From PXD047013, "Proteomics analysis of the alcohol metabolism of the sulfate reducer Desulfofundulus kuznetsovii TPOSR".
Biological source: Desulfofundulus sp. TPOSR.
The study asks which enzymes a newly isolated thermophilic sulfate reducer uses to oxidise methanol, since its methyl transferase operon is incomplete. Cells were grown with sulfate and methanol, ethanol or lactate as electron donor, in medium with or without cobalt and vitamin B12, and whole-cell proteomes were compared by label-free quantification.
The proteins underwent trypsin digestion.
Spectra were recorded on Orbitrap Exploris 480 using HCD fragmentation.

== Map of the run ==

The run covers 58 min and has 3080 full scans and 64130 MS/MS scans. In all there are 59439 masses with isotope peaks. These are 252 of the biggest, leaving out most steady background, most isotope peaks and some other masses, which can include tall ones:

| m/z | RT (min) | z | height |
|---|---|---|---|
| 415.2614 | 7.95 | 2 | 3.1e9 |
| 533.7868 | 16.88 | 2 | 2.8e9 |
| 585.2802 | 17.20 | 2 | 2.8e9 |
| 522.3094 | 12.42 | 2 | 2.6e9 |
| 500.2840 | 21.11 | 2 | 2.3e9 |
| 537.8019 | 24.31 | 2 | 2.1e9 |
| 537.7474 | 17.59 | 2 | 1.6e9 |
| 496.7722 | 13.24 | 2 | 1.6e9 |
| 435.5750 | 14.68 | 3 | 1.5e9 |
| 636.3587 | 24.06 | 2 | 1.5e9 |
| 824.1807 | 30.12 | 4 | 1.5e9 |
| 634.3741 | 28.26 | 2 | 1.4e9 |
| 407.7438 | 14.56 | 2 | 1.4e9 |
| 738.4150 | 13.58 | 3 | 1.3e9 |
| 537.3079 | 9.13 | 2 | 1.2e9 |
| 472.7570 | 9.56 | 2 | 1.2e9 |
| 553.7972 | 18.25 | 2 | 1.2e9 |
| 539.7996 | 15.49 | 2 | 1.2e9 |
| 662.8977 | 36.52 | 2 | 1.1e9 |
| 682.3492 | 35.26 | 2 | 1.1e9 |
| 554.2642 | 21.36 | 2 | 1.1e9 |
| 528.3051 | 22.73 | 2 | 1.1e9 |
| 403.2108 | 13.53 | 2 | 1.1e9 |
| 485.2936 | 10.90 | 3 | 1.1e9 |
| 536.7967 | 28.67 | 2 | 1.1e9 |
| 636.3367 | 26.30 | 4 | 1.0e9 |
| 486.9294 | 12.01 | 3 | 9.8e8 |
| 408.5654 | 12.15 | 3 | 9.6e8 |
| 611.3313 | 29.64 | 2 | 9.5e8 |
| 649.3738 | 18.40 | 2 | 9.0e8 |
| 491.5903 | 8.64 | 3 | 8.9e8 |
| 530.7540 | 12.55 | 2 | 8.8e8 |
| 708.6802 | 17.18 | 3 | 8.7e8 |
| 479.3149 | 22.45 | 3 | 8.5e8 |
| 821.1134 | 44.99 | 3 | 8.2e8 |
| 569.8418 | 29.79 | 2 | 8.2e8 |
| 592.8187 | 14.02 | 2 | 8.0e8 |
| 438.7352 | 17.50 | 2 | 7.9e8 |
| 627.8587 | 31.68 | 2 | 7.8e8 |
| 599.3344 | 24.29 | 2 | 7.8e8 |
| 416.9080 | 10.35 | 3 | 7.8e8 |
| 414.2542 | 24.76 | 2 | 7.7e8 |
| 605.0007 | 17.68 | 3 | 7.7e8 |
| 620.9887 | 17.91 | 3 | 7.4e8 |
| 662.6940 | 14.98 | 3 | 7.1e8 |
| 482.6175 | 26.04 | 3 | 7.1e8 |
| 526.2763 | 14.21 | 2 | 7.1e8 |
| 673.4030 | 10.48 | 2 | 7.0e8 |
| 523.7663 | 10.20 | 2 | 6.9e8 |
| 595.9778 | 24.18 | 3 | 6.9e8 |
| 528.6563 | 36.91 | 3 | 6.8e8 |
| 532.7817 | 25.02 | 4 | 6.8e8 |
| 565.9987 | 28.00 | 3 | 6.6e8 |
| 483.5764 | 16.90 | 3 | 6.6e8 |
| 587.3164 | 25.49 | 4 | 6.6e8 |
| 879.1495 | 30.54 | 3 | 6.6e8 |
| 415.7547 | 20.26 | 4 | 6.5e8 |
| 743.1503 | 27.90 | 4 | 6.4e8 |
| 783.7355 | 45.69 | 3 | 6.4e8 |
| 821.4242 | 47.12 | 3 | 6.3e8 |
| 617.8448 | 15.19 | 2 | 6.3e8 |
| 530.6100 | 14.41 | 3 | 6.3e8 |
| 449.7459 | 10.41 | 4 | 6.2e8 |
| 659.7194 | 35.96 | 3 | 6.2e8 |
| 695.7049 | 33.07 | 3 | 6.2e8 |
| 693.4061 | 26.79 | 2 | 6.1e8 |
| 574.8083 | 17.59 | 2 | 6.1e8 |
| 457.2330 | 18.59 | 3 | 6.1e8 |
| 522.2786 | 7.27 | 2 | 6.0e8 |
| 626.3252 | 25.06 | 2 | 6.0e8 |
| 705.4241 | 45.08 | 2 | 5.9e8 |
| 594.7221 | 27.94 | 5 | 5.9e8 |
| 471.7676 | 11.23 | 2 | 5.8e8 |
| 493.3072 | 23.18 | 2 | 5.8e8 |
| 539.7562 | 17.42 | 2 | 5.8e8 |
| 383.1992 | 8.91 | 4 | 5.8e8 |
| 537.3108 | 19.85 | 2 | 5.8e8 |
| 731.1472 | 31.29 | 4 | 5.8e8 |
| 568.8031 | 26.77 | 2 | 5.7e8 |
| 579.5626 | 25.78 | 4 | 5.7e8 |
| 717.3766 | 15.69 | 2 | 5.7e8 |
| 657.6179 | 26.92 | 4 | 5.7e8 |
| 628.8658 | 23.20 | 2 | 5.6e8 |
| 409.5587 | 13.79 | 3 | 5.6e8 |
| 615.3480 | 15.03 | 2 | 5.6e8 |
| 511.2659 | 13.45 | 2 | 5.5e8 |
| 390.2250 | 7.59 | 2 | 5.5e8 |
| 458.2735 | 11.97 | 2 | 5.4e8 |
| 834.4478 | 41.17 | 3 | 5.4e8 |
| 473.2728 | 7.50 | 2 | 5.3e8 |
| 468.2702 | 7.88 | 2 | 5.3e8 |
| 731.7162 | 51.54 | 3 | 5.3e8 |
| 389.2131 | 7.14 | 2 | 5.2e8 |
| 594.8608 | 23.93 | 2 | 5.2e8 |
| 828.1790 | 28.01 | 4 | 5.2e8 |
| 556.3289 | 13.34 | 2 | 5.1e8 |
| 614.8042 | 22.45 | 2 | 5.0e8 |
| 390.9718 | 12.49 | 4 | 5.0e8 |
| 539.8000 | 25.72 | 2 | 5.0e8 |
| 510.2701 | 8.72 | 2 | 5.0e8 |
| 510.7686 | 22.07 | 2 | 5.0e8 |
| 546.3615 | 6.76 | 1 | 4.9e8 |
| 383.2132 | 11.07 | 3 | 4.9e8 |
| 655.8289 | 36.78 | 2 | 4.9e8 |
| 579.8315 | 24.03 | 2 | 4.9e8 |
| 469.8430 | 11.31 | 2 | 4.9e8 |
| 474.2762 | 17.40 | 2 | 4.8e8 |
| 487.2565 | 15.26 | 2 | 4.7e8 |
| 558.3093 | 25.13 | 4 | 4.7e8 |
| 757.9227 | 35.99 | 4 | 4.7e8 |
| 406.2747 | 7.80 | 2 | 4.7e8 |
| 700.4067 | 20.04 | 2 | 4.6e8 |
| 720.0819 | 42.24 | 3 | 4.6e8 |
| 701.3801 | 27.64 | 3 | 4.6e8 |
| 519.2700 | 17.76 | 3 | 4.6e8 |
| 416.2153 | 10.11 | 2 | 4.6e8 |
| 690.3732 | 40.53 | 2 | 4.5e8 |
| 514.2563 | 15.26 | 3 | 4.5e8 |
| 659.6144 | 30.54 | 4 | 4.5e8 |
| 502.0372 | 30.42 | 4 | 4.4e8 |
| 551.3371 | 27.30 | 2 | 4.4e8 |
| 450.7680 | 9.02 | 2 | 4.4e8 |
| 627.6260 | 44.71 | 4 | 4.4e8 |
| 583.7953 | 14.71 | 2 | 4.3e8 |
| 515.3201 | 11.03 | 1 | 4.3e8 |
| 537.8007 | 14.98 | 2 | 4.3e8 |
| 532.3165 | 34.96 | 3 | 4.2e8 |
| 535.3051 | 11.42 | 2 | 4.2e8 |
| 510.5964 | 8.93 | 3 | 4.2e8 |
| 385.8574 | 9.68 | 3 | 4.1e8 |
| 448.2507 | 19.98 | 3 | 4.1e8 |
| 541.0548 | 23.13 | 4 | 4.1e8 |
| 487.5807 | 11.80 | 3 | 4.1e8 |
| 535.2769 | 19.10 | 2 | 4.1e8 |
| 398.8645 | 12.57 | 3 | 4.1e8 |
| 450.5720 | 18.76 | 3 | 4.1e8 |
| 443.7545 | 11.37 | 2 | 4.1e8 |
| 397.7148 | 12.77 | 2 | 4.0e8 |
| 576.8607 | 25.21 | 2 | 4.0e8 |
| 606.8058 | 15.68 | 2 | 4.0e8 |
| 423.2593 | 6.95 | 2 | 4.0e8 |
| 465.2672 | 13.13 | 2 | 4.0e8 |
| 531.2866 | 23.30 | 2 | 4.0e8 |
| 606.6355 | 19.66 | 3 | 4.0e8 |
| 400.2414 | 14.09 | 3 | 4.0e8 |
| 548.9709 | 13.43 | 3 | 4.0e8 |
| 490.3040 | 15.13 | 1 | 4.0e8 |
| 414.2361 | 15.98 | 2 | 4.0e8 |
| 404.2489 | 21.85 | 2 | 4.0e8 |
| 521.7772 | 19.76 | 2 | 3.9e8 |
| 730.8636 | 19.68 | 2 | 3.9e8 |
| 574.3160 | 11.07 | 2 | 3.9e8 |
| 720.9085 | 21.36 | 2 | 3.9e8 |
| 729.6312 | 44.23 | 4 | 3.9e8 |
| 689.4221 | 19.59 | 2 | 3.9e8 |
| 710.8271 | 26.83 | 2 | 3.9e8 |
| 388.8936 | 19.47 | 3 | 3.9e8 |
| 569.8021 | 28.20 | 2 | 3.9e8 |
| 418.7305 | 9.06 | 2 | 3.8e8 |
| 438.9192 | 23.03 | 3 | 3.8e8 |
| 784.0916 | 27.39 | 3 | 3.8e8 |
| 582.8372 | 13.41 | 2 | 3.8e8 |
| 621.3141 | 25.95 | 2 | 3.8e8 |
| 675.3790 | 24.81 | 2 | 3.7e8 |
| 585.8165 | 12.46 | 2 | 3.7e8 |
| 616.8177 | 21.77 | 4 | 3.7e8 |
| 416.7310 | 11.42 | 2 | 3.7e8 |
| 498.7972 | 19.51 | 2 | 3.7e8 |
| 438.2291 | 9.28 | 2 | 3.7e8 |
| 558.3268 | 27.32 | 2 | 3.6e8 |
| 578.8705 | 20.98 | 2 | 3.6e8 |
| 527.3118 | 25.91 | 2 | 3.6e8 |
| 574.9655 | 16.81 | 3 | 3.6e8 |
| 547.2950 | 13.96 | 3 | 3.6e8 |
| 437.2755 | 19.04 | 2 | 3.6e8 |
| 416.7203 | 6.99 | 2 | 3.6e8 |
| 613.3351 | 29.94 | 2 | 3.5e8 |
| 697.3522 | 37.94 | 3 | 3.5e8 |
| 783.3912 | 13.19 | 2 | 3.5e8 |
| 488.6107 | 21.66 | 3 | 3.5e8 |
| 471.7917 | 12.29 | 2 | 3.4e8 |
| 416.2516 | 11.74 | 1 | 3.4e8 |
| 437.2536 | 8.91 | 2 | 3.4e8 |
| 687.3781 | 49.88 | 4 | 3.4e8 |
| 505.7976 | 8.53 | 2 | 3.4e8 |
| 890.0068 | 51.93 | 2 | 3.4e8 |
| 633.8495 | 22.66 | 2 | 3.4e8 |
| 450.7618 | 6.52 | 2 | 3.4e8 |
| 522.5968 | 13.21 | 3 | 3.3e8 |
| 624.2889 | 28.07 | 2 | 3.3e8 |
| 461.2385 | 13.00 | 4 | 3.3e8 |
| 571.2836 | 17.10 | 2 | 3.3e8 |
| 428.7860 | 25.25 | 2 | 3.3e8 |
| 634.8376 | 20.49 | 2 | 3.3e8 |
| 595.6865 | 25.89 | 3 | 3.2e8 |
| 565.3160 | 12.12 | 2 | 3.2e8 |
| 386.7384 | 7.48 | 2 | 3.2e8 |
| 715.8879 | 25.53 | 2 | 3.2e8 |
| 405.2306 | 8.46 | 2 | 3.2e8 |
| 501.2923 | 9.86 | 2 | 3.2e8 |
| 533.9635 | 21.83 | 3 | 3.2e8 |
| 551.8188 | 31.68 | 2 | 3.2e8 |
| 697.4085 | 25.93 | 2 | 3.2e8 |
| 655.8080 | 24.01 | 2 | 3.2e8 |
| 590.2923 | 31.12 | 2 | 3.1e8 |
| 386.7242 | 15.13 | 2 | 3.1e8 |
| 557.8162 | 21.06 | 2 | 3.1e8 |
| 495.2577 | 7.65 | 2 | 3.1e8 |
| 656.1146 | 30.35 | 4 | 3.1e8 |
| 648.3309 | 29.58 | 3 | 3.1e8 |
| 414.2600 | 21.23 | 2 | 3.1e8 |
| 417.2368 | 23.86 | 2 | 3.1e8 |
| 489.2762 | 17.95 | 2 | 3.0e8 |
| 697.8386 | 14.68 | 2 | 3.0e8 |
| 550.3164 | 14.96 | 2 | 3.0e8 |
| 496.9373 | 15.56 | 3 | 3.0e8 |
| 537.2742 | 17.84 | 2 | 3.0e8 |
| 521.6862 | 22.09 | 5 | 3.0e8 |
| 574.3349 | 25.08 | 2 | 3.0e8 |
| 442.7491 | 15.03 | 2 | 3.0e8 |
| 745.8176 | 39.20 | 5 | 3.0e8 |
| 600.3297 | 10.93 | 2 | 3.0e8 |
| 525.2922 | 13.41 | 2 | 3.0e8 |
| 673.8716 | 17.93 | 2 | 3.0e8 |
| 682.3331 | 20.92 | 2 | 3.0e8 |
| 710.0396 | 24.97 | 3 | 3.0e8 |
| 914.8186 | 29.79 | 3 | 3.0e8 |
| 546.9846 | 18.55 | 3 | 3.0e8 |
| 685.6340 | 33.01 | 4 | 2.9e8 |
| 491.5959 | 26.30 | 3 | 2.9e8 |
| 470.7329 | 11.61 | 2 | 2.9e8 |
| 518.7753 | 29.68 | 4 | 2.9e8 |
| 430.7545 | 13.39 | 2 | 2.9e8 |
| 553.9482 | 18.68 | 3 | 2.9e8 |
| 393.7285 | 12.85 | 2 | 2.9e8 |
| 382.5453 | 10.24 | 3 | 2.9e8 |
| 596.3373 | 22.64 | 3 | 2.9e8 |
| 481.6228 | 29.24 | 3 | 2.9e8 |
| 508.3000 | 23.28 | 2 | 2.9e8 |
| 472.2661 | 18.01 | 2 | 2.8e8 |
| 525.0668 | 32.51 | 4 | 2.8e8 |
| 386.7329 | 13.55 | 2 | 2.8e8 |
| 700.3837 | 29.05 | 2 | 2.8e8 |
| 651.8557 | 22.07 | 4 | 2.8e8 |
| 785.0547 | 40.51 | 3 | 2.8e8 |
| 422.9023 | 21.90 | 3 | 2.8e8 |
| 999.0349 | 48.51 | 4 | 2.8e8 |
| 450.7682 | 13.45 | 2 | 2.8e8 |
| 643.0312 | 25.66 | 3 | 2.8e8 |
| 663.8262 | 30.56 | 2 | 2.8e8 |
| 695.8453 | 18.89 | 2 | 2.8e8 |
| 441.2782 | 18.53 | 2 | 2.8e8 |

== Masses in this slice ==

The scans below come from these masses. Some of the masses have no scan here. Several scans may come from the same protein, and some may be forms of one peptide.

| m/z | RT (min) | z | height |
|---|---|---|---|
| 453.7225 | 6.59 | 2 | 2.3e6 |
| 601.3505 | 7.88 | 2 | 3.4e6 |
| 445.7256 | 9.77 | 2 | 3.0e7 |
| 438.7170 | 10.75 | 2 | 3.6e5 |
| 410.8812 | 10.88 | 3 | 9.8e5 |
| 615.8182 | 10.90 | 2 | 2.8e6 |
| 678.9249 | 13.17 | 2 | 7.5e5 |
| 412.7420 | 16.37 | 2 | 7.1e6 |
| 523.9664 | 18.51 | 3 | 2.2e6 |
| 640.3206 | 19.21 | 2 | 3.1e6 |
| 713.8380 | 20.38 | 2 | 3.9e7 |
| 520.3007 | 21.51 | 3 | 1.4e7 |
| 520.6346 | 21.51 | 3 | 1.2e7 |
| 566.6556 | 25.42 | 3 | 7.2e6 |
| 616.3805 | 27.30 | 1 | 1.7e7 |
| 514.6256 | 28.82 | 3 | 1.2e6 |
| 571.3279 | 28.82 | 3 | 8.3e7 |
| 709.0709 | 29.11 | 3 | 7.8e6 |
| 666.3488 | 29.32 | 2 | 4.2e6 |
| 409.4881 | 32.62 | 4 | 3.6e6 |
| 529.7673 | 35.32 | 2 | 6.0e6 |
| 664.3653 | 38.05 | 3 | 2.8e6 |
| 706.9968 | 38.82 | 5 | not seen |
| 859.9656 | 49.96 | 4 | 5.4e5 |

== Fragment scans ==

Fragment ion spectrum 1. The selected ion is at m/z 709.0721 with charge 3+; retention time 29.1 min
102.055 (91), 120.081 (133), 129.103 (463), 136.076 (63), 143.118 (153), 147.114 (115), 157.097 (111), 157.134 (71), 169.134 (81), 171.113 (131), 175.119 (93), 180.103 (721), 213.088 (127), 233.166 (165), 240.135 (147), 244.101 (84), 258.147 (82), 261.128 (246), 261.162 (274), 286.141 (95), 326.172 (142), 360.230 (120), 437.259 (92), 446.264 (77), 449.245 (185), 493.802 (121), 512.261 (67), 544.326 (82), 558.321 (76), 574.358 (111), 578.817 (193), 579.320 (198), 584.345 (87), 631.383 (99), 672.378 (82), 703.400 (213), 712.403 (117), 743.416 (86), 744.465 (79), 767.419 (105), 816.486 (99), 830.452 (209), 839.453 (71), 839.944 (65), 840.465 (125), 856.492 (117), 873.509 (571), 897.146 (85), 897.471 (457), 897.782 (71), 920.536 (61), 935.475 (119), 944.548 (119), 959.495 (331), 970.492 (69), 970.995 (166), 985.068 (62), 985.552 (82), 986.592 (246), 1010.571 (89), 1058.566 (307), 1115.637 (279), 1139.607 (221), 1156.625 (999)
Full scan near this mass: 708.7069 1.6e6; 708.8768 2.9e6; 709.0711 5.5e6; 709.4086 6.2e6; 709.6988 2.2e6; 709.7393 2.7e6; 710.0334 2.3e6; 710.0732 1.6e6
What it could be:
  GVEKGIQQGIEIGIEKGIEK (0.99)
Assignments: [(102.055, "immonium E"), (129.103, "a2"), (143.118, "int. GI-CO"), (147.114, "y1"), (157.097, "b2"), (171.113, "int. GI"), (258.147, "a3"), (286.141, "b3"), (437.259, "y8++"), (446.264, "y4"), (449.245, "b9++"), (493.802, "y9++"), (558.321, "y10++"), (574.358, "y5"), (584.345, "b6"), (703.400, "y6"), (712.403, "b7"), (767.419, "b15-H2O++"), (816.486, "y7"), (840.465, "b8"), (856.492, "y16++"), (873.509, "y8"), (920.536, "y17++"), (986.592, "y9"), (1010.571, "b10"), (1115.637, "y10"), (1139.607, "b11")]

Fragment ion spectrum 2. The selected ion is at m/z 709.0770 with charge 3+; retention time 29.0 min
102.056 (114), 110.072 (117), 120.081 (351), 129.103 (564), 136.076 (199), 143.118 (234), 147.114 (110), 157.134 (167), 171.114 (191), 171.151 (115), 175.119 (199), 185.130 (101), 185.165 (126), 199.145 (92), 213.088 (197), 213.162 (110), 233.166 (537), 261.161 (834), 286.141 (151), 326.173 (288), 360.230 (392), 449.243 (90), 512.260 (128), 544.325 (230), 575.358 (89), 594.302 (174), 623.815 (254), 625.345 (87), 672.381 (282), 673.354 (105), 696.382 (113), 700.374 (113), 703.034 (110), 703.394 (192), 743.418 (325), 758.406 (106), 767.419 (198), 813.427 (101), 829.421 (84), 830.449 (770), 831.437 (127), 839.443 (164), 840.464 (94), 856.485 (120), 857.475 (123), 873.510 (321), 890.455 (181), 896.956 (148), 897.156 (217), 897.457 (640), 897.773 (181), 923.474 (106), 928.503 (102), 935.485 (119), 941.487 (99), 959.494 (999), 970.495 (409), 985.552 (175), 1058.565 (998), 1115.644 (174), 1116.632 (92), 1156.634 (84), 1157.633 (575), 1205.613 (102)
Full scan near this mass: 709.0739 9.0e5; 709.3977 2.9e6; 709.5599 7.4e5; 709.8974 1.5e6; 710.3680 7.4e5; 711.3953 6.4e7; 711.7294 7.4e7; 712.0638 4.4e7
The same precursor as scan 1 and at about the same time. Recurring here: scan 1's b3, b8, b9++, y1, y6, y8, y10 and y16++.
What it could be:
  GVEKGIQQGIEIGIEKGIEK (0.90)
Assignments: [(102.056, "immonium E"), (129.103, "a2"), (147.114, "y1"), (286.141, "b3"), (449.243, "b9++"), (703.394, "y6"), (767.419, "b15-H2O++"), (840.464, "b8"), (856.485, "y16++"), (873.510, "y8"), (1115.644, "y10")]

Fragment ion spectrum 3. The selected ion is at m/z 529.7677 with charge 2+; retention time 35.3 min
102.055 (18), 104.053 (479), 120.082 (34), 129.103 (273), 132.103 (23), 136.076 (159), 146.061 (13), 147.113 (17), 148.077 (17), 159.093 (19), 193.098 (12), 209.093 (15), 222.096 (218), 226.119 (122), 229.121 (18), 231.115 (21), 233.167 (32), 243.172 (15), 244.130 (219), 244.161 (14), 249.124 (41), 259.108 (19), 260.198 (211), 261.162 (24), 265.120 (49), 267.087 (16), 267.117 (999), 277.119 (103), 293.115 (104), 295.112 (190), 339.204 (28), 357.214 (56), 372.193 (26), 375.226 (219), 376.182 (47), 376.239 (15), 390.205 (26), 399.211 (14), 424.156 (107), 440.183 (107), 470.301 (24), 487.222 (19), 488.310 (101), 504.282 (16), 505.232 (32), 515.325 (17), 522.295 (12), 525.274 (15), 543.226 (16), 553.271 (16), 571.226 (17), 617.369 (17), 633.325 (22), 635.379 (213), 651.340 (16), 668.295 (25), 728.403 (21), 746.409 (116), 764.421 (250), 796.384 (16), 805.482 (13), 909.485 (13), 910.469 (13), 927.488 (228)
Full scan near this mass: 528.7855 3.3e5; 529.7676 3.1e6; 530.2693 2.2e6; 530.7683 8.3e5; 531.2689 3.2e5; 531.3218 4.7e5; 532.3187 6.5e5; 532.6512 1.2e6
What it could be: no reliable match

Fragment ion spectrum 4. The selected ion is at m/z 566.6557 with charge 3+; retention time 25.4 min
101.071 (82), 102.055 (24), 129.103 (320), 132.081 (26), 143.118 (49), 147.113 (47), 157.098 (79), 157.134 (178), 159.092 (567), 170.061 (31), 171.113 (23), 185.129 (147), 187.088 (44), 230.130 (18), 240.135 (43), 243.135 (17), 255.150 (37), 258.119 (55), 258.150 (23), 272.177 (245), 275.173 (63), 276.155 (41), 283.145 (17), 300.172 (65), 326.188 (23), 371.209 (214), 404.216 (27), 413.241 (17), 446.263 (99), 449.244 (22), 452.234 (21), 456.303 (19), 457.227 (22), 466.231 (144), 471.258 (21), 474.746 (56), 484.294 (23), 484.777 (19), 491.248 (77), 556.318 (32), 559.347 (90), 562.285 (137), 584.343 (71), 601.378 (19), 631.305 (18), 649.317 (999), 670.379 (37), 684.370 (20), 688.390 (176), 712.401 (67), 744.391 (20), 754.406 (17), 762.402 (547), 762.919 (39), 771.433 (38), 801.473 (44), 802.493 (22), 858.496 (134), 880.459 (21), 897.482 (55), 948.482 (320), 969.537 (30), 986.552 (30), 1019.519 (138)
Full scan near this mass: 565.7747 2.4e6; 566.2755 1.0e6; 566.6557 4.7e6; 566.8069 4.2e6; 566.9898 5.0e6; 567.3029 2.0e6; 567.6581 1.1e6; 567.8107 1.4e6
Compared with scan 1, the neutral mass is about 427.25 Da lighter. Recurring here: scan 1's b2, b6, b7, b9++, y1 and y4. Moved by the same mass: scan 1's y6 to 276.155 (y2 here), y9 to 559.347 (y5 here), y10 to 688.390 (y6 here).
What it could be:
  GVEKGIQQGIEIGIEK (0.99)
Assignments: [(101.071, "immonium Q"), (102.055, "immonium E"), (129.103, "a2"), (147.113, "y1"), (157.098, "b2"), (276.155, "y2"), (413.241, "int. GIEI"), (446.263, "y4"), (449.244, "b9++"), (471.258, "b5"), (484.777, "y9-H2O++"), (559.347, "y5"), (584.343, "b6"), (670.379, "y6-H2O"), (688.390, "y6"), (712.401, "b7"), (762.919, "y14-NH3++"), (771.433, "y14++"), (801.473, "y7"), (858.496, "y8"), (880.459, "b9-NH3"), (897.482, "b9"), (969.537, "y9-NH3"), (986.552, "y9")]

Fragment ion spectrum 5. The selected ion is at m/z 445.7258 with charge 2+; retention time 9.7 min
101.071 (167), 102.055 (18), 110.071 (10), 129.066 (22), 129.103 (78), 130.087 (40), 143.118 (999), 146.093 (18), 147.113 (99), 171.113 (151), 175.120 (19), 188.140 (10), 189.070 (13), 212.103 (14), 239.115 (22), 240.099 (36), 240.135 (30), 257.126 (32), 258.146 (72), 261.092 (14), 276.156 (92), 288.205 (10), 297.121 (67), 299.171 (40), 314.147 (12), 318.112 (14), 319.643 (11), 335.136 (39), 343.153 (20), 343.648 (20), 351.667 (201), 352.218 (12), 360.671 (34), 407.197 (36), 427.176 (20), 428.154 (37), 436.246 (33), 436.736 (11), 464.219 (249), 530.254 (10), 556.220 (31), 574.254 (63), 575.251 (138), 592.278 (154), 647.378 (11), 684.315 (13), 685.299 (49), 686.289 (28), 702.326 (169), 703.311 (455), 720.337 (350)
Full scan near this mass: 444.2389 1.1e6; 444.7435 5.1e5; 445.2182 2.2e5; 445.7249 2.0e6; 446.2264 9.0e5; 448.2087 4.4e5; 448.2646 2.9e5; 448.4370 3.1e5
What it could be:
  GIQQGMEK (0.99)
Assignments: [(101.071, "immonium Q"), (102.055, "immonium E"), (129.103, "y1-H2O"), (130.087, "y1-NH3"), (143.118, "a2"), (147.113, "y1"), (171.113, "b2"), (189.070, "int. GM"), (257.126, "int. QQ"), (258.146, "y2-H2O"), (261.092, "int. ME"), (276.156, "y2"), (299.171, "b3"), (314.147, "int. QQG"), (318.112, "int. GME"), (351.667, "y6-H2O++"), (360.671, "y6++"), (407.197, "y3"), (464.219, "y4"), (575.251, "y5-NH3"), (592.278, "y5"), (702.326, "y6-H2O"), (703.311, "y6-NH3"), (720.337, "y6")]

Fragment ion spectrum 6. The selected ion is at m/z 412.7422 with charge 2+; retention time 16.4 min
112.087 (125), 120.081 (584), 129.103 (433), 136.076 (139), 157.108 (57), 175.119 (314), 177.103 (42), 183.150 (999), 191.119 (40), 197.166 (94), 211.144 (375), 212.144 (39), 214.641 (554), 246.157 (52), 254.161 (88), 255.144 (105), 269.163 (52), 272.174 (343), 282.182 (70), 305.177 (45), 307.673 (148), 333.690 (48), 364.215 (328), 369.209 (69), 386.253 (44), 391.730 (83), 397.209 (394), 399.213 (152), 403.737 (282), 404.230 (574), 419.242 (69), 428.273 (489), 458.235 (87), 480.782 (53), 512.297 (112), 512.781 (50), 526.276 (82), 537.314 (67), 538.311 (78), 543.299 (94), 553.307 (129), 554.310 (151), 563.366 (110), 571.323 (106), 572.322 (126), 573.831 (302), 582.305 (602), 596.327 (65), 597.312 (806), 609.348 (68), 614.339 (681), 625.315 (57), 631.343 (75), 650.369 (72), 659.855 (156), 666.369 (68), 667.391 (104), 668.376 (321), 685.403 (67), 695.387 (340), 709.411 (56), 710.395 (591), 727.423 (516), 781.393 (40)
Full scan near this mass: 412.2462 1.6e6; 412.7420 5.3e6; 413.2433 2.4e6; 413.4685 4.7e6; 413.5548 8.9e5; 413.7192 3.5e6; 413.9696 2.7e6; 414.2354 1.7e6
What it could be:
  PLADRPR (0.99)
Assignments: [(112.087, "immonium R-NH3"), (157.108, "y1-H2O"), (175.119, "y1"), (183.150, "a2"), (211.144, "b2"), (254.161, "y2-H2O"), (255.144, "y2-NH3"), (272.174, "y2"), (282.182, "b3"), (307.673, "y5++"), (364.215, "y6++"), (397.209, "b4"), (403.737, "parent-H2O++"), (404.230, "parent-NH3++"), (428.273, "y3"), (526.276, "y4-NH3"), (543.299, "y4"), (553.307, "b5"), (596.327, "y5-H2O"), (597.312, "y5-NH3"), (614.339, "y5"), (650.369, "b6"), (709.411, "y6-H2O"), (710.395, "y6-NH3"), (727.423, "y6")]

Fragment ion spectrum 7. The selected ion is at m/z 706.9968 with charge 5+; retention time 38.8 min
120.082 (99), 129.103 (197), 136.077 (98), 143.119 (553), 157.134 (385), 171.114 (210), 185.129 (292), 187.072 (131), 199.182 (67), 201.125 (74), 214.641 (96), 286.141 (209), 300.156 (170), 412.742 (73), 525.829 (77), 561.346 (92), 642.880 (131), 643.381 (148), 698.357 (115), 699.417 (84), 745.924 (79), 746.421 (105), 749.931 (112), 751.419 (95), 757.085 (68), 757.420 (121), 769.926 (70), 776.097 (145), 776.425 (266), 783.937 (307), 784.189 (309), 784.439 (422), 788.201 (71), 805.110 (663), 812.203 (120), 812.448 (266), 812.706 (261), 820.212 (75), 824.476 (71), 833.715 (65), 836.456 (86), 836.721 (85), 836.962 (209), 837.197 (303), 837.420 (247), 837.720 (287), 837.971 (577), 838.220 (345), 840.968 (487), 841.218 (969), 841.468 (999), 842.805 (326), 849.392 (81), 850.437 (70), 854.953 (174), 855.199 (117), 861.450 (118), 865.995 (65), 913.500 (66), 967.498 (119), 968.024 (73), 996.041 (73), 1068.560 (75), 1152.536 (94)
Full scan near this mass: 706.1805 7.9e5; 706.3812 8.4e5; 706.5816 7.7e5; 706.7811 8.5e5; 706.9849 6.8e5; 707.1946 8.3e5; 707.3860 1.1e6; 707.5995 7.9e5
What it could be:
  AVDLGSITREEIKKTNNYTLYALLPLADRPR (0.90)
Assignments: [(136.077, "immonium Y"), (143.119, "a2"), (171.114, "b2"), (214.641, "y3++"), (286.141, "b3"), (412.742, "y7++"), (525.829, "y9++"), (561.346, "y10++"), (642.880, "y11++"), (643.381, "y11++ isotope"), (699.417, "y12++"), (749.931, "y13++"), (757.420, "b8"), (812.448, "b15-H2O++"), (824.476, "y7"), (913.500, "b9"), (996.041, "y17++")]

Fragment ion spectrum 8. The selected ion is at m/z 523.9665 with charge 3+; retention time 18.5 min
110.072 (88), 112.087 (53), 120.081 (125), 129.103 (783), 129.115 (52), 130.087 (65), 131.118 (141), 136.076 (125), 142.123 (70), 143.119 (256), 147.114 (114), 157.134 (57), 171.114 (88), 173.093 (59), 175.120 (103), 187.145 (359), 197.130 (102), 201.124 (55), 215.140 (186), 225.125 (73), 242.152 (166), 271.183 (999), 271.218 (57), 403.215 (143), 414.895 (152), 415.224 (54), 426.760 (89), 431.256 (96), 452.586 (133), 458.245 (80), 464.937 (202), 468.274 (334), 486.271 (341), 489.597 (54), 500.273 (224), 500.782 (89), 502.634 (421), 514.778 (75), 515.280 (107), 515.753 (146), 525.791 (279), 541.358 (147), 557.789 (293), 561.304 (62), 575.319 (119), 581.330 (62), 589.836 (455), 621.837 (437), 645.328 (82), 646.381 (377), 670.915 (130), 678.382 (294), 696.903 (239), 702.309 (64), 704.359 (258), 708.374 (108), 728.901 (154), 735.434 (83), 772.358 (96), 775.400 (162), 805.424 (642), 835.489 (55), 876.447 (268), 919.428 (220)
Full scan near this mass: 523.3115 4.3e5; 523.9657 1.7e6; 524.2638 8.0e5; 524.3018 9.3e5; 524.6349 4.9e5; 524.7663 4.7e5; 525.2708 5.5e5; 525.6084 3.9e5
What it could be:
  ITIKDM(ox)PVDLRPR (0.99)
Assignments: [(112.087, "immonium R-NH3"), (129.115, "immonium R"), (175.120, "y1"), (187.145, "a2"), (197.130, "b2-H2O"), (215.140, "b2"), (271.183, "y4++"), (414.895, "y10+++"), (426.760, "y7++"), (452.586, "y11+++"), (468.274, "y8-CH4SO++"), (500.273, "y8++"), (502.634, "parent-CH4SO+++"), (525.791, "y9-CH4SO++"), (541.358, "y4"), (557.789, "y9++"), (589.836, "y10-CH4SO++"), (621.837, "y10++"), (646.381, "y11-CH4SO++"), (678.382, "y11++"), (696.903, "y12-CH4SO++"), (728.901, "y12++"), (835.489, "y7-NH3")]
Another precursor seems to contribute: IQPFGNGSVK, 2+, precursor 523.79. Ions: y1 147.114, b2 242.152, b4 486.271, y6 561.304, y7 708.374, y8 805.424

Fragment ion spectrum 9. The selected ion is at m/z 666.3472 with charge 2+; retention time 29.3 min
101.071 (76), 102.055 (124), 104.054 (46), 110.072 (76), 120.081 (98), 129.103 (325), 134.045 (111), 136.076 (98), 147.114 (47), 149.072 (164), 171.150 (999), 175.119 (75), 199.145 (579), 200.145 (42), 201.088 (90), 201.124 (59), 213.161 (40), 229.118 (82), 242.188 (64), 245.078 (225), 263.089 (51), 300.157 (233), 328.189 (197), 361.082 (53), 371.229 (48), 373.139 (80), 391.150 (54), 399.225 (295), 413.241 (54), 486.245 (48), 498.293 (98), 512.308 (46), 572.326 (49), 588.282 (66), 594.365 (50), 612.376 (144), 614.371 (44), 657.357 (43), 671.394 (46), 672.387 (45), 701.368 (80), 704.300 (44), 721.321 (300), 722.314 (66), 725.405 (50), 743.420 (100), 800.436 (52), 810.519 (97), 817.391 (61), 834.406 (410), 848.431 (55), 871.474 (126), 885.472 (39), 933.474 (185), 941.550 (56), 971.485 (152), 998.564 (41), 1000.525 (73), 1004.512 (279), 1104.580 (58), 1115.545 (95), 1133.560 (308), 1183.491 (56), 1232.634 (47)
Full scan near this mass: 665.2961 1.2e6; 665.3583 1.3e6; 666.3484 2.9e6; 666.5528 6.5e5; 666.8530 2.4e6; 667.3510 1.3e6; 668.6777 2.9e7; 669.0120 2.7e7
What it could be:
  VVEAVLKAMQED (0.99)
Assignments: [(101.071, "immonium Q"), (102.055, "immonium E"), (104.054, "immonium M"), (134.045, "y1"), (171.150, "a2"), (199.145, "b2"), (201.088, "int. EA"), (201.124, "int. VE-CO"), (213.161, "int. VL"), (229.118, "int. VE"), (242.188, "int. LK"), (245.078, "y2-H2O"), (263.089, "y2"), (300.157, "int. VEA"), (328.189, "b3"), (371.229, "a4"), (373.139, "y3-H2O"), (391.150, "y3"), (399.225, "b4"), (413.241, "int. EAVL"), (498.293, "b5"), (704.300, "y6-NH3"), (721.321, "y6"), (810.519, "b8"), (834.406, "y7"), (933.474, "y8"), (941.550, "b9"), (1004.512, "y9"), (1115.545, "y10-H2O"), (1133.560, "y10"), (1232.634, "y11")]

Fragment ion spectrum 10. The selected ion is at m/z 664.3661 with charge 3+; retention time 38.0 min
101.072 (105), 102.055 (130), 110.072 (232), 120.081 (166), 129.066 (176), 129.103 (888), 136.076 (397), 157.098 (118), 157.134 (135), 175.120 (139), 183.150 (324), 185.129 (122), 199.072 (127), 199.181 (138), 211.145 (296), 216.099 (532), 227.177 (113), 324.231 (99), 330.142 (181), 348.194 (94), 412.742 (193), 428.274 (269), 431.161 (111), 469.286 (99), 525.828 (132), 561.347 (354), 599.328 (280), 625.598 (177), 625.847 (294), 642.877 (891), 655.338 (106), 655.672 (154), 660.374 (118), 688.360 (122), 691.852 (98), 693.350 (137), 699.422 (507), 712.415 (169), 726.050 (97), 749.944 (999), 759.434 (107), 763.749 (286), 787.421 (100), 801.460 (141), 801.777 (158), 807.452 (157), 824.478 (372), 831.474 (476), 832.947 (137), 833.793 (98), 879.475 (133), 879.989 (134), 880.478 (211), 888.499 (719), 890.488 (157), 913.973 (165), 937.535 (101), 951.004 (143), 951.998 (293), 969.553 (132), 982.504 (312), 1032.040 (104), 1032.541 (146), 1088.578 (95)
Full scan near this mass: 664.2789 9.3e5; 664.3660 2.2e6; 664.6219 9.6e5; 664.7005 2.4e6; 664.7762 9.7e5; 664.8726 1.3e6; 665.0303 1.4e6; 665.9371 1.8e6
Relative to scan 7, the neutral mass is about 1539.87 Da lighter. The peaks in common include that scan's y7, y7++, y9++, y10++, y11++, y12++ and y13++.
What it could be:
  TNNYTLYALLPLADRPR (0.99)
Assignments: [(136.076, "immonium Y"), (157.134, "int. AL-CO"), (175.120, "y1"), (183.150, "int. LP-CO"), (185.129, "int. AL"), (199.072, "b2-NH3"), (199.181, "int. LL-CO"), (211.145, "int. LP"), (216.099, "b2"), (227.177, "int. LL"), (324.231, "int. LLP"), (330.142, "b3"), (348.194, "int. LYA"), (412.742, "y7++"), (428.274, "y3"), (469.286, "y8++"), (525.828, "y9++"), (561.347, "y10++"), (642.877, "y11++"), (699.422, "y12++"), (749.944, "y13++"), (807.452, "y7-NH3"), (824.478, "y7"), (831.474, "y14++"), (879.989, "y15-NH3++"), (888.499, "y15++")]

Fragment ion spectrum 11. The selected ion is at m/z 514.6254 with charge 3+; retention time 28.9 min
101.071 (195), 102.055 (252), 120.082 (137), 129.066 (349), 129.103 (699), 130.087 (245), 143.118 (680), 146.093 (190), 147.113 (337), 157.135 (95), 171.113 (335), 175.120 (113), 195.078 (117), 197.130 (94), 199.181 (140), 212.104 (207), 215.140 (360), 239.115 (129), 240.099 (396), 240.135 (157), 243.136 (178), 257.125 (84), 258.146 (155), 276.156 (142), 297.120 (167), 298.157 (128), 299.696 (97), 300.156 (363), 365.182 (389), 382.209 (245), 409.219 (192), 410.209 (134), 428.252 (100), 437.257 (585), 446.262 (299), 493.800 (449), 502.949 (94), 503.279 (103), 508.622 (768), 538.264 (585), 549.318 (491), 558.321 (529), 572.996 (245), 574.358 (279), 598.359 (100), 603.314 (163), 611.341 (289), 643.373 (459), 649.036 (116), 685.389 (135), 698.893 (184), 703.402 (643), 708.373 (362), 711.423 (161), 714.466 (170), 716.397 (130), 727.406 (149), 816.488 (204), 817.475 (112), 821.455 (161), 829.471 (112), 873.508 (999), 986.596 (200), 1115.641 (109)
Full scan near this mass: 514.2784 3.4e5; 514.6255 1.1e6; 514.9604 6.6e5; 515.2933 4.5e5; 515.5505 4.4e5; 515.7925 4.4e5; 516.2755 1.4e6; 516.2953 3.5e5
Against scan 1, this peptide measures about 583.34 Da lighter. Shared peaks include that scan's y6, y7, y8, y8++, y9, y9++, y10 and y10++. Moved by the same mass: that scan's b8 to 257.125 (b2 here).
What it could be:
  QQGIEIGIEKGIEK (0.99)
Assignments: [(101.071, "a1"), (102.055, "immonium E"), (129.103, "y1-H2O"), (130.087, "y1-NH3"), (143.118, "int. GI-CO"), (147.113, "y1"), (171.113, "int. GI"), (215.140, "int. IE-CO"), (239.115, "b2-H2O"), (240.099, "b2-NH3"), (243.136, "int. IE"), (257.125, "b2"), (258.146, "y2-H2O"), (276.156, "y2"), (297.120, "b3-NH3"), (300.156, "int. GIE"), (409.219, "b4-H2O"), (410.209, "b4-NH3"), (428.252, "y4-H2O"), (437.257, "y8++"), (446.262, "y4"), (493.800, "y9++"), (508.622, "parent-H2O+++"), (538.264, "b5-H2O"), (549.318, "y10-H2O++"), (558.321, "y10++"), (574.358, "y5"), (643.373, "y12++"), (685.389, "y6-H2O"), (698.893, "y13-NH3++"), (703.402, "y6"), (708.373, "b7-H2O"), (816.488, "y7"), (821.455, "b8-H2O"), (873.508, "y8"), (986.596, "y9"), (1115.641, "y10")]

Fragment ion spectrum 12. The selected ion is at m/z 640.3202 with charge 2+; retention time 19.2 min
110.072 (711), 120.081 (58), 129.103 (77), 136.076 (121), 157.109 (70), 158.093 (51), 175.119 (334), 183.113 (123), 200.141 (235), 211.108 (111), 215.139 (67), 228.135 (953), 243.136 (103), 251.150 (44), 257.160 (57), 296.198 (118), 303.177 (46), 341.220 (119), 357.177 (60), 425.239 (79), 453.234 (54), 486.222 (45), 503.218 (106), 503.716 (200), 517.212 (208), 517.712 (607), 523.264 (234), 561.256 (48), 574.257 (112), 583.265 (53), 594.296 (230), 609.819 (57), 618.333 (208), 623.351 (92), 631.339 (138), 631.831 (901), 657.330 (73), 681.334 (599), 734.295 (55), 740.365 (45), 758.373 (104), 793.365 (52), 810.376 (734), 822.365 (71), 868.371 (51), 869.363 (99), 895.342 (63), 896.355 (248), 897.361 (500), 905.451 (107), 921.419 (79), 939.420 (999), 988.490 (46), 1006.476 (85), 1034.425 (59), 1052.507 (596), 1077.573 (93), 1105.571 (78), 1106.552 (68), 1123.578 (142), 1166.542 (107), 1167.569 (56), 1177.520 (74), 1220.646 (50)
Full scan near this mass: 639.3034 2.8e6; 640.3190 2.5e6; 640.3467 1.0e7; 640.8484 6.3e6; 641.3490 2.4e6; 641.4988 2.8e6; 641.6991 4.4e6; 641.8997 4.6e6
What it could be:
  LNIEESAGYQR (0.99)
Assignments: [(136.076, "immonium Y"), (157.109, "y1-H2O"), (158.093, "y1-NH3"), (175.119, "y1"), (200.141, "a2"), (211.108, "b2-NH3"), (215.139, "int. IE-CO"), (228.135, "b2"), (243.136, "int. IE"), (303.177, "y2"), (341.220, "b3"), (357.177, "int. NIE"), (453.234, "b4-NH3"), (486.222, "int. NIEE"), (523.264, "y4"), (594.296, "y5"), (681.334, "y6"), (810.376, "y7"), (939.420, "y8"), (1052.507, "y9"), (1166.542, "y10")]

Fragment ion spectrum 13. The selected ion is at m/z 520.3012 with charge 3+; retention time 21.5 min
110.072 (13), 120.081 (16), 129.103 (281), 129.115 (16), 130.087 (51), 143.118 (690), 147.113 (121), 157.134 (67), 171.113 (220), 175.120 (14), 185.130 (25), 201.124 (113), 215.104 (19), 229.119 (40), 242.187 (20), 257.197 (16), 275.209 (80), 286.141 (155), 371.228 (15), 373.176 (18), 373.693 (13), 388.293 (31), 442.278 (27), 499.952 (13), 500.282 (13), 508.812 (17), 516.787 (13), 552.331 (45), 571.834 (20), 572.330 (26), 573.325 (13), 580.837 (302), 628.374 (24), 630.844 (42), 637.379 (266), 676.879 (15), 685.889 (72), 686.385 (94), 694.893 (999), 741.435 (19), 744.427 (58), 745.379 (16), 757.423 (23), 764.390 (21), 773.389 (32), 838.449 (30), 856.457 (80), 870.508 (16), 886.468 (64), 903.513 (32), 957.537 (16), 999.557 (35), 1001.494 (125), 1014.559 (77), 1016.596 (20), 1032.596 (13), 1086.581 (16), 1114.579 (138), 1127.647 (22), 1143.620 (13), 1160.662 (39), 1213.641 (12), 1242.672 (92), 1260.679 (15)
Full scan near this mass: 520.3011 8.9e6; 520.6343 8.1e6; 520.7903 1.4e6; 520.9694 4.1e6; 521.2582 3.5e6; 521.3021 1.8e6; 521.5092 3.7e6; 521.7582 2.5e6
What it could be:
  AVDLGSITREEIKK (0.99)
Assignments: [(129.103, "y1-H2O"), (129.115, "immonium R"), (130.087, "y1-NH3"), (143.118, "a2"), (147.113, "y1"), (171.113, "b2"), (201.124, "int. SI"), (215.104, "int. VD"), (229.119, "int. DL"), (242.187, "int. IK"), (257.197, "y2-H2O"), (275.209, "y2"), (286.141, "b3"), (371.228, "int. EIK"), (373.176, "int. DLGS"), (388.293, "y3"), (500.282, "int. ITRE"), (508.812, "y8++"), (552.331, "y9++"), (571.834, "y10-H2O++"), (572.330, "y10-H2O++ isotope"), (580.837, "y10++"), (628.374, "y5-H2O"), (637.379, "y11++"), (685.889, "y12-H2O++"), (686.385, "y12-NH3++"), (694.893, "y12++"), (744.427, "y13++"), (1160.662, "y10")]

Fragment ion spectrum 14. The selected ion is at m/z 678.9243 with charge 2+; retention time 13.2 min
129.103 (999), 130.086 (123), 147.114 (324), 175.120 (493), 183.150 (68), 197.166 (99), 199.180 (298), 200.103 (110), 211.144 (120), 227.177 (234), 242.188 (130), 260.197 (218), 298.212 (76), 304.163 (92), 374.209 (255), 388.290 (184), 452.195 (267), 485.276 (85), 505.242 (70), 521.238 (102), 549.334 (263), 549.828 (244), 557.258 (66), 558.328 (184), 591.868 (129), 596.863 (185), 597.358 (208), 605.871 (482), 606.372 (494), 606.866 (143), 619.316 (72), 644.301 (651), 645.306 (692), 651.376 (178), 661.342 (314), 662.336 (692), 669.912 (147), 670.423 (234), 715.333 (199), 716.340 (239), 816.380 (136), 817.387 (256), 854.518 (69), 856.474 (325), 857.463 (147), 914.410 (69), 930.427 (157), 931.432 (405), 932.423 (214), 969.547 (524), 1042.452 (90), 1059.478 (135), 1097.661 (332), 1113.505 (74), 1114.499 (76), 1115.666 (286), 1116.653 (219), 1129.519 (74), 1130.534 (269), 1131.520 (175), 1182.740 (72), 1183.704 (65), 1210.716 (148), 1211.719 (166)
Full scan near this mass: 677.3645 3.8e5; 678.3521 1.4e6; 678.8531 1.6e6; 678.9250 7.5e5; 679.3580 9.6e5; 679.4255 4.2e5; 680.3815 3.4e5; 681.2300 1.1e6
What it could be:
  KIPRPYVDKIK (0.95)
Assignments: [(129.103, "y1-H2O"), (130.086, "y1-NH3"), (147.114, "y1"), (242.188, "b2"), (260.197, "y2"), (388.290, "y3"), (485.276, "b8++"), (549.334, "b9++"), (549.828, "y9-NH3++"), (558.328, "y9++"), (596.863, "b10-H2O++"), (597.358, "b10-NH3++"), (605.871, "b10++"), (606.372, "y10-NH3++"), (669.912, "parent-H2O++"), (854.518, "b7"), (969.547, "b8"), (1097.661, "b9"), (1115.666, "y9"), (1182.740, "a10"), (1210.716, "b10"), (1211.719, "y10-NH3")]
Another precursor seems to contribute: LLAQNTAPGGEER, 2+, precursor 678.35. Ions: y1 175.120, b2 227.177, b3 298.212, y2 304.163, y6 644.301, y7 715.333, y8 816.380, y9 930.427, y11 1129.519

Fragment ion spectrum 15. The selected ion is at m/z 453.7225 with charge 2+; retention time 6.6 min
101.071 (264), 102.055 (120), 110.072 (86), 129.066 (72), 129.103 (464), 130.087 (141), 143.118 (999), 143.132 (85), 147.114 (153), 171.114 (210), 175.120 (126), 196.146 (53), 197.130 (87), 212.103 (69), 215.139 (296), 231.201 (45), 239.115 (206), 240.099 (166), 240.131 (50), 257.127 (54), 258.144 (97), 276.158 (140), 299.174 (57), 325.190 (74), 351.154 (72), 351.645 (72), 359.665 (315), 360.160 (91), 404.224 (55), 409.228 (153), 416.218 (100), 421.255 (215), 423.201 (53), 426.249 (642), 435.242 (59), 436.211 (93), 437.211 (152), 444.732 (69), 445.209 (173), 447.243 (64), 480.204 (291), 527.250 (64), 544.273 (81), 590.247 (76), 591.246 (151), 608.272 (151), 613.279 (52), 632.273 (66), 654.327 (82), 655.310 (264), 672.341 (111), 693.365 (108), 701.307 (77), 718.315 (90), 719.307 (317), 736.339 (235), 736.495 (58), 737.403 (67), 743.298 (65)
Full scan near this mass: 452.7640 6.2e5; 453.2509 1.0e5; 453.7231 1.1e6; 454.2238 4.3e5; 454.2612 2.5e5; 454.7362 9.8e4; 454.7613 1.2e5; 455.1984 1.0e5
Relative to scan 5, this peptide measures about 15.99 Da heavier. The peaks in common include scan 5's b2, b3, y1 and y2. Moved by the same mass: that scan's y5 to 608.272, y6 to 736.339.
What it could be:
  GIQQGM(ox)EK (0.99)
Assignments: [(101.071, "immonium Q"), (102.055, "immonium E"), (129.103, "y1-H2O"), (130.087, "y1-NH3"), (143.118, "a2"), (147.114, "y1"), (171.114, "b2"), (257.127, "int. QQ"), (258.144, "y2-H2O"), (276.158, "y2"), (299.174, "b3"), (359.665, "y6-H2O++"), (360.160, "y6-NH3++"), (409.228, "b4-H2O"), (416.218, "y4-CH4SO"), (445.209, "parent-NH3++"), (591.246, "y5-NH3"), (608.272, "y5"), (613.279, "b6-H2O"), (672.341, "y6-CH4SO"), (719.307, "y6-NH3"), (736.339, "y6")]

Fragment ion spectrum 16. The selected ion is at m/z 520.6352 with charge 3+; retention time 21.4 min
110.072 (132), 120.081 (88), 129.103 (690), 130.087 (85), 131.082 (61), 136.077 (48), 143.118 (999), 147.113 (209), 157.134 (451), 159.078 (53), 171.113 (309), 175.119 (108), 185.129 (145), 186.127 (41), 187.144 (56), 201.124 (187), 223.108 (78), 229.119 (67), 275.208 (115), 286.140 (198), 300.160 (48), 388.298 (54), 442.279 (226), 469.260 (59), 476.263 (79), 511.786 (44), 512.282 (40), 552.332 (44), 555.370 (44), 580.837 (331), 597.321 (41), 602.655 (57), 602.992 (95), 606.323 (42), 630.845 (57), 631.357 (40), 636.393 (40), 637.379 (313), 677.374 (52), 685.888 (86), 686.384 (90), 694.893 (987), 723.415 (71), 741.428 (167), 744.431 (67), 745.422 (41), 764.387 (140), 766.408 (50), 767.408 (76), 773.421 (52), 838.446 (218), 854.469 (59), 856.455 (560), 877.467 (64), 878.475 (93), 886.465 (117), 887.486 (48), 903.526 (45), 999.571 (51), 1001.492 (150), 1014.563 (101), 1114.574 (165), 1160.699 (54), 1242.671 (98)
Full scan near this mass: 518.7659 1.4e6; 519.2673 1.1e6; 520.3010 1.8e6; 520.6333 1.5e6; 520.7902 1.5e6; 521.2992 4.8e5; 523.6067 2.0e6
What it could be:
  AVDLGSITREEIKK via the M+1 peak (0.99)
Assignments: [(129.103, "y1-H2O"), (130.087, "y1-NH3"), (143.118, "a2"), (147.113, "y1"), (171.113, "b2"), (201.124, "int. SI"), (229.119, "int. DL"), (275.208, "y2"), (286.140, "b3"), (388.298, "y3"), (552.332, "y9++"), (580.837, "y10++"), (637.379, "y11++"), (685.888, "y12-H2O++"), (686.384, "y12-NH3++"), (694.893, "y12++"), (744.431, "y13++"), (903.526, "y7")]

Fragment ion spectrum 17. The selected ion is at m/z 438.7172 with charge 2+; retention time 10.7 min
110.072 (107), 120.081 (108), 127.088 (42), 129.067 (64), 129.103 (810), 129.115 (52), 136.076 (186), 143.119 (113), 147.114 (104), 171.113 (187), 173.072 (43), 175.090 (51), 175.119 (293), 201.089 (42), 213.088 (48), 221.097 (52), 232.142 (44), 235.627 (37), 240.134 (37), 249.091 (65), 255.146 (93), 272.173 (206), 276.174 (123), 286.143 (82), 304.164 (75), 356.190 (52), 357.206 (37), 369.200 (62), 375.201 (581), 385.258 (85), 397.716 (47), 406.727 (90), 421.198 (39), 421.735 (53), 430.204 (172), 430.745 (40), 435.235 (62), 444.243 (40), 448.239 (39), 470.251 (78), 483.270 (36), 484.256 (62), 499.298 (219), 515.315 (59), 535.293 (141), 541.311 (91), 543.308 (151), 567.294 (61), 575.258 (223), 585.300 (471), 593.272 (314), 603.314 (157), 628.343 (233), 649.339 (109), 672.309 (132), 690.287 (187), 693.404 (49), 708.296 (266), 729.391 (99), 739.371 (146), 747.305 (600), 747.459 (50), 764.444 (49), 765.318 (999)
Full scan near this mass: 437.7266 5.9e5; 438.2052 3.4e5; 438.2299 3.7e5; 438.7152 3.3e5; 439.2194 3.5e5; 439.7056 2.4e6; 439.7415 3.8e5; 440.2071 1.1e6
What it could be:
  M(ox)TENLPR (0.99)
Assignments: [(129.115, "immonium R"), (175.119, "y1"), (221.097, "a2"), (249.091, "b2"), (255.146, "y2-NH3"), (272.173, "y2"), (356.190, "y6-H2O++"), (385.258, "y3"), (430.204, "parent-NH3++"), (499.298, "y4"), (628.343, "y5"), (729.391, "y6")]

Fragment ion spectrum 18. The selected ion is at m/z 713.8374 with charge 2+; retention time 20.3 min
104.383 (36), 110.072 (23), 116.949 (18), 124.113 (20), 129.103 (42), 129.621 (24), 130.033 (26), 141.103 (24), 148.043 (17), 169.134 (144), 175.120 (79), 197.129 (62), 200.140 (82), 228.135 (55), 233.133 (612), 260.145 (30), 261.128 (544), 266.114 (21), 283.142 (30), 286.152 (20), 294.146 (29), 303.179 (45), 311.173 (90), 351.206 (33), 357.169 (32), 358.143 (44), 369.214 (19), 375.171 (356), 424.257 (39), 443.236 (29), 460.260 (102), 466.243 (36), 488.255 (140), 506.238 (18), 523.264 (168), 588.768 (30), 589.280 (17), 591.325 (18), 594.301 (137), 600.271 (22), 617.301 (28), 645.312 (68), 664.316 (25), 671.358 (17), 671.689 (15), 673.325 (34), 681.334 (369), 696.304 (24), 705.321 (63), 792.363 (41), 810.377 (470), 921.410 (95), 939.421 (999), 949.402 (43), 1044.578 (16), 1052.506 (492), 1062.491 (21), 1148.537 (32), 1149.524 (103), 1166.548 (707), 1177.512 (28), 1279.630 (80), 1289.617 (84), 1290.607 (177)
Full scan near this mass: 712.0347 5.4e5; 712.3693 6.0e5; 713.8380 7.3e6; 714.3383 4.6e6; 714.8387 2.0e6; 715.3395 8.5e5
Compared with scan 12, the neutral mass is about 147.03 Da heavier. Recurring here: that scan's y2, y4, y5, y6, y7, y8, y9 and y10. Shifted by that mass: scan 12's b2 to 375.171 (b3 here), b3 to 488.255 (b4 here).
What it could be:
  M(ox)LNIEESAGYQR (0.99)
Assignments: [(175.120, "y1"), (197.129, "b2-CH4SO"), (200.140, "int. LN-CO"), (228.135, "int. LN"), (233.133, "a2"), (261.128, "b2"), (286.152, "y2-NH3"), (303.179, "y2"), (311.173, "b3-CH4SO"), (358.143, "b3-NH3"), (375.171, "b3"), (424.257, "b4-CH4SO"), (460.260, "a4"), (466.243, "y3"), (488.255, "b4"), (506.238, "y4-NH3"), (523.264, "y4"), (594.301, "y5"), (600.271, "b5-NH3"), (617.301, "b5"), (681.334, "y6"), (705.321, "parent-NH3++"), (792.363, "y7-H2O"), (810.377, "y7"), (921.410, "y8-H2O"), (939.421, "y8"), (1052.506, "y9"), (1148.537, "y10-H2O"), (1149.524, "y10-NH3"), (1166.548, "y10"), (1279.630, "y11")]

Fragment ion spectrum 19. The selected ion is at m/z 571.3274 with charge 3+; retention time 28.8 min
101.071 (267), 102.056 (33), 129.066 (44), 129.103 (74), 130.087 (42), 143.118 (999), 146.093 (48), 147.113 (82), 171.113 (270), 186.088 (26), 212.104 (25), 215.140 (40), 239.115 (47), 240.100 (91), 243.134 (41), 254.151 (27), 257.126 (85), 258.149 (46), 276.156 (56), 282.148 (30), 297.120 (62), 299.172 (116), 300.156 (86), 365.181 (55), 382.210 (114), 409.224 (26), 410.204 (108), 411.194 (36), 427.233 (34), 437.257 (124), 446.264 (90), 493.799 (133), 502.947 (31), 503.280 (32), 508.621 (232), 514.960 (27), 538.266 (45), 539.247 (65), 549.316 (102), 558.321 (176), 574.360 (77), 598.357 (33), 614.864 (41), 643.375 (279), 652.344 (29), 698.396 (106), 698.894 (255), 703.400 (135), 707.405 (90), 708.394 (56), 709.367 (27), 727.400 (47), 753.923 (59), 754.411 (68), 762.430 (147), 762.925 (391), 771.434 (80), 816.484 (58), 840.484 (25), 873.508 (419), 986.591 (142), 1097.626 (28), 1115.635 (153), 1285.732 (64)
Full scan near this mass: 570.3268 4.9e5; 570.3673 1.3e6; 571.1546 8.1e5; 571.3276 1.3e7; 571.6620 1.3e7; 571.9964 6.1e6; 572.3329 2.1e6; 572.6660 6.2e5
Relative to scan 11, the neutral mass is about 170.11 Da heavier. The two peak together, so the shorter may have broken off the longer in the ion source. Recurring here: that scan's y7, y8, y8++, y9, y9++, y10, y10++ and y12++. Shifted by that mass: scan 11's b2 to 427.233 (b4 here).
What it could be:
  GIQQGIEIGIEKGIEK (0.99)
Assignments: [(101.071, "immonium Q"), (102.056, "immonium E"), (129.103, "y1-H2O"), (130.087, "y1-NH3"), (143.118, "a2"), (147.113, "y1"), (171.113, "b2"), (186.088, "int. QG"), (215.140, "int. IE-CO"), (243.134, "int. IE"), (257.126, "int. QQ"), (258.149, "y2-H2O"), (276.156, "y2"), (282.148, "b3-NH3"), (299.172, "b3"), (300.156, "int. GIE"), (409.224, "b4-H2O"), (410.204, "b4-NH3"), (427.233, "b4"), (437.257, "y8++"), (446.264, "y4"), (493.799, "y9++"), (549.316, "y10-H2O++"), (558.321, "y10++"), (574.360, "y5"), (614.864, "y11++"), (643.375, "y12++"), (698.396, "y13-H2O++"), (698.894, "y13-NH3++"), (703.400, "y6"), (707.405, "y13++"), (762.430, "y14-H2O++"), (762.925, "y14-NH3++"), (771.434, "y14++"), (816.484, "y7"), (873.508, "y8"), (986.591, "y9"), (1097.626, "y10-H2O"), (1115.635, "y10"), (1285.732, "y12")]

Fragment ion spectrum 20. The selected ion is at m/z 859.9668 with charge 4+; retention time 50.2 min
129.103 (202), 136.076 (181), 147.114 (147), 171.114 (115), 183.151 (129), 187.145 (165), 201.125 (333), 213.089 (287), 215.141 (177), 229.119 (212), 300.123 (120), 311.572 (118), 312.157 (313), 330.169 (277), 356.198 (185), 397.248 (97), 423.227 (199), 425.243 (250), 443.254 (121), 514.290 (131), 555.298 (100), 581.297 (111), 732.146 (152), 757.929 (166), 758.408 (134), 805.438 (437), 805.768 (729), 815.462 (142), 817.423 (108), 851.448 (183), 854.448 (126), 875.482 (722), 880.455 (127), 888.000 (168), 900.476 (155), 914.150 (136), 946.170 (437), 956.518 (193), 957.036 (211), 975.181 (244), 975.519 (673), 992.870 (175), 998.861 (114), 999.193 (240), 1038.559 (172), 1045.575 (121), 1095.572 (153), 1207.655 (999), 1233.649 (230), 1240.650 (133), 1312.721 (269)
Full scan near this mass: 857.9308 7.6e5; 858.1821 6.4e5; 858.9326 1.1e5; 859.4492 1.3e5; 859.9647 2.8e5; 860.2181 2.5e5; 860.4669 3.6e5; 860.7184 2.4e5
What it could be:
  EVTLASPDPLPELYHFLPGADRFLIGEQALK (0.90)
Assignments: [(129.103, "y1-H2O"), (136.076, "immonium Y"), (147.114, "y1"), (171.114, "int. IG"), (187.145, "int. TL-CO"), (201.125, "a2"), (213.089, "int. PD"), (215.141, "int. TL"), (229.119, "b2"), (300.123, "int. SPD"), (312.157, "b3-H2O"), (330.169, "b3"), (423.227, "int. PDPL"), (425.243, "b4-H2O"), (443.254, "b4"), (514.290, "b5"), (757.929, "y14++"), (805.438, "y21+++"), (805.768, "y21+++ isotope"), (875.482, "y23+++"), (888.000, "y16++"), (946.170, "y25+++"), (956.518, "y17++"), (975.181, "y26+++"), (975.519, "y26+++ isotope"), (998.861, "y27+++"), (999.193, "y27+++ isotope"), (1207.655, "y21++"), (1312.721, "y23++")]

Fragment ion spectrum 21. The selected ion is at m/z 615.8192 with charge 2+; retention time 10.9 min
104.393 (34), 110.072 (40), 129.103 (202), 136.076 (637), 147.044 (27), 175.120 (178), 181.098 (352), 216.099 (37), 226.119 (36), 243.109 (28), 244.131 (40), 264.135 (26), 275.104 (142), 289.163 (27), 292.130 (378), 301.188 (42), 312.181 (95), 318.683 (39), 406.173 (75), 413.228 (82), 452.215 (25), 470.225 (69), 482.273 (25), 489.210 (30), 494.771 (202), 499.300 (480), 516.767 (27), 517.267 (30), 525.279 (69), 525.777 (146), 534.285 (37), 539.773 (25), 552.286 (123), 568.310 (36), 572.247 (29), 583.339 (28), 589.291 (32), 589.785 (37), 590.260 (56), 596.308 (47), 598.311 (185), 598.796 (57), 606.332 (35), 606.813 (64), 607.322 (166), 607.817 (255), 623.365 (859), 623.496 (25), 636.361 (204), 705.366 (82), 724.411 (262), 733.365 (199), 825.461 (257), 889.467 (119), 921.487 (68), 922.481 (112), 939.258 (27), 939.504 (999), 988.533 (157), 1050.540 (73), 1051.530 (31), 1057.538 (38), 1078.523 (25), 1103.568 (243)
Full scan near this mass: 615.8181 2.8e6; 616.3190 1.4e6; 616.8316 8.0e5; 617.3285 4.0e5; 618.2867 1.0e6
What it could be:
  YQNTTPLTHR (0.99)
Assignments: [(110.072, "immonium H"), (136.076, "immonium Y"), (175.120, "y1"), (216.099, "int. NT"), (243.109, "int. QN"), (264.135, "a2"), (275.104, "b2-NH3"), (292.130, "b2"), (312.181, "y2"), (406.173, "b3"), (413.228, "y3"), (489.210, "b4-H2O"), (525.279, "y9-H2O++"), (525.777, "y9-NH3++"), (534.285, "y9++"), (590.260, "b5-H2O"), (606.332, "y5-NH3"), (606.813, "parent-H2O++"), (623.365, "y5"), (724.411, "y6"), (825.461, "y7"), (921.487, "y8-H2O"), (922.481, "y8-NH3"), (939.504, "y8"), (1050.540, "y9-NH3")]

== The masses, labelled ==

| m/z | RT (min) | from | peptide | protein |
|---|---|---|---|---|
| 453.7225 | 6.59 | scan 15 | GIQQGM(ox)EK | a variant or close relative of DUF4351 domain-containing protein (A0A1M6I080) |
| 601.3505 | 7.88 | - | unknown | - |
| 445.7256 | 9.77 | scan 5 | GIQQGMEK | a variant or close relative of DUF4351 domain-containing protein (A0A1M6I080) |
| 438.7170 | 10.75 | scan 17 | M(ox)TENLPR | DUF4351 domain-containing protein (A0A1M6I080) |
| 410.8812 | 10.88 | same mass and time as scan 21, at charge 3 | YQNTTPLTHR | Phosphoesterase RecJ domain-containing protein (A0A1M6B4V9) |
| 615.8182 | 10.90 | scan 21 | YQNTTPLTHR | Phosphoesterase RecJ domain-containing protein (A0A1M6B4V9) |
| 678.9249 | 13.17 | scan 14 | KIPRPYVDKIK | DUF4351 domain-containing protein (A0A1M6I080) |
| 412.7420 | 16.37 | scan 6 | PLADRPR | DUF4351 domain-containing protein (A0A1M6I080) |
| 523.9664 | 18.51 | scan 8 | ITIKDM(ox)PVDLRPR | DNA replication and repair protein RadC (A0A1M6FJS8) |
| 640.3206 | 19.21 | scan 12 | LNIEESAGYQR | DUF4351 domain-containing protein (A0A1M6I080) |
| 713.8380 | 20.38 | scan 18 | M(ox)LNIEESAGYQR | DUF4351 domain-containing protein (A0A1M6I080) |
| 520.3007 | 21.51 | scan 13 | AVDLGSITREEIKK | DUF4351 domain-containing protein (A0A1M6I080) |
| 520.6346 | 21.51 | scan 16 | AVDLGSITREEIKK via the M+1 peak | DUF4351 domain-containing protein (A0A1M6I080) |
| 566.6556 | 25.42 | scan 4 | GVEKGIQQGIEIGIEK | DUF4351 domain-containing protein (A0A1M6I080) |
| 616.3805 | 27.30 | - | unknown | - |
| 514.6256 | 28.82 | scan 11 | QQGIEIGIEKGIEK | DUF4351 domain-containing protein (A0A1M6I080) |
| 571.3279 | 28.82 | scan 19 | GIQQGIEIGIEKGIEK | DUF4351 domain-containing protein (A0A1M6I080) |
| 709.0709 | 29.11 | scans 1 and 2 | GVEKGIQQGIEIGIEKGIEK | DUF4351 domain-containing protein (A0A1M6I080) |
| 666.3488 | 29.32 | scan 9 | VVEAVLKAMQED | Phosphoesterase RecJ domain-containing protein (A0A1M6B4V9) |
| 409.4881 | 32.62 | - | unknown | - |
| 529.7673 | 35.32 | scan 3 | unknown | - |
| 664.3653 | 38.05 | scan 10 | TNNYTLYALLPLADRPR | DUF4351 domain-containing protein (A0A1M6I080) |
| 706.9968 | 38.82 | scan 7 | AVDLGSITREEIKKTNNYTLYALLPLADRPR | DUF4351 domain-containing protein (A0A1M6I080) |
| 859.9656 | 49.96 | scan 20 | EVTLASPDPLPELYHFLPGADRFLIGEQALK | Phosphoesterase RecJ domain-containing protein (A0A1M6B4V9) |

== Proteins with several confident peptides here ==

- Scans 1, 2, 4, 5, 6, 7, 10, 11, 12, 13, 14, 15, 16, 17, 18 and 19: 13 peptides of DUF4351 domain-containing protein (SAMN02745219_02160, A0A1M6I080, Desulfofundulus thermosubterraneus) or of its close relatives.
- Scans 9, 20 and 21: 3 peptides of Phosphoesterase RecJ domain-containing protein (SAMN02745219_00309, A0A1M6B4V9, Desulfofundulus thermosubterraneus). These scans cover residues 46-76, 167-176 and 312-323 of its 323 residues.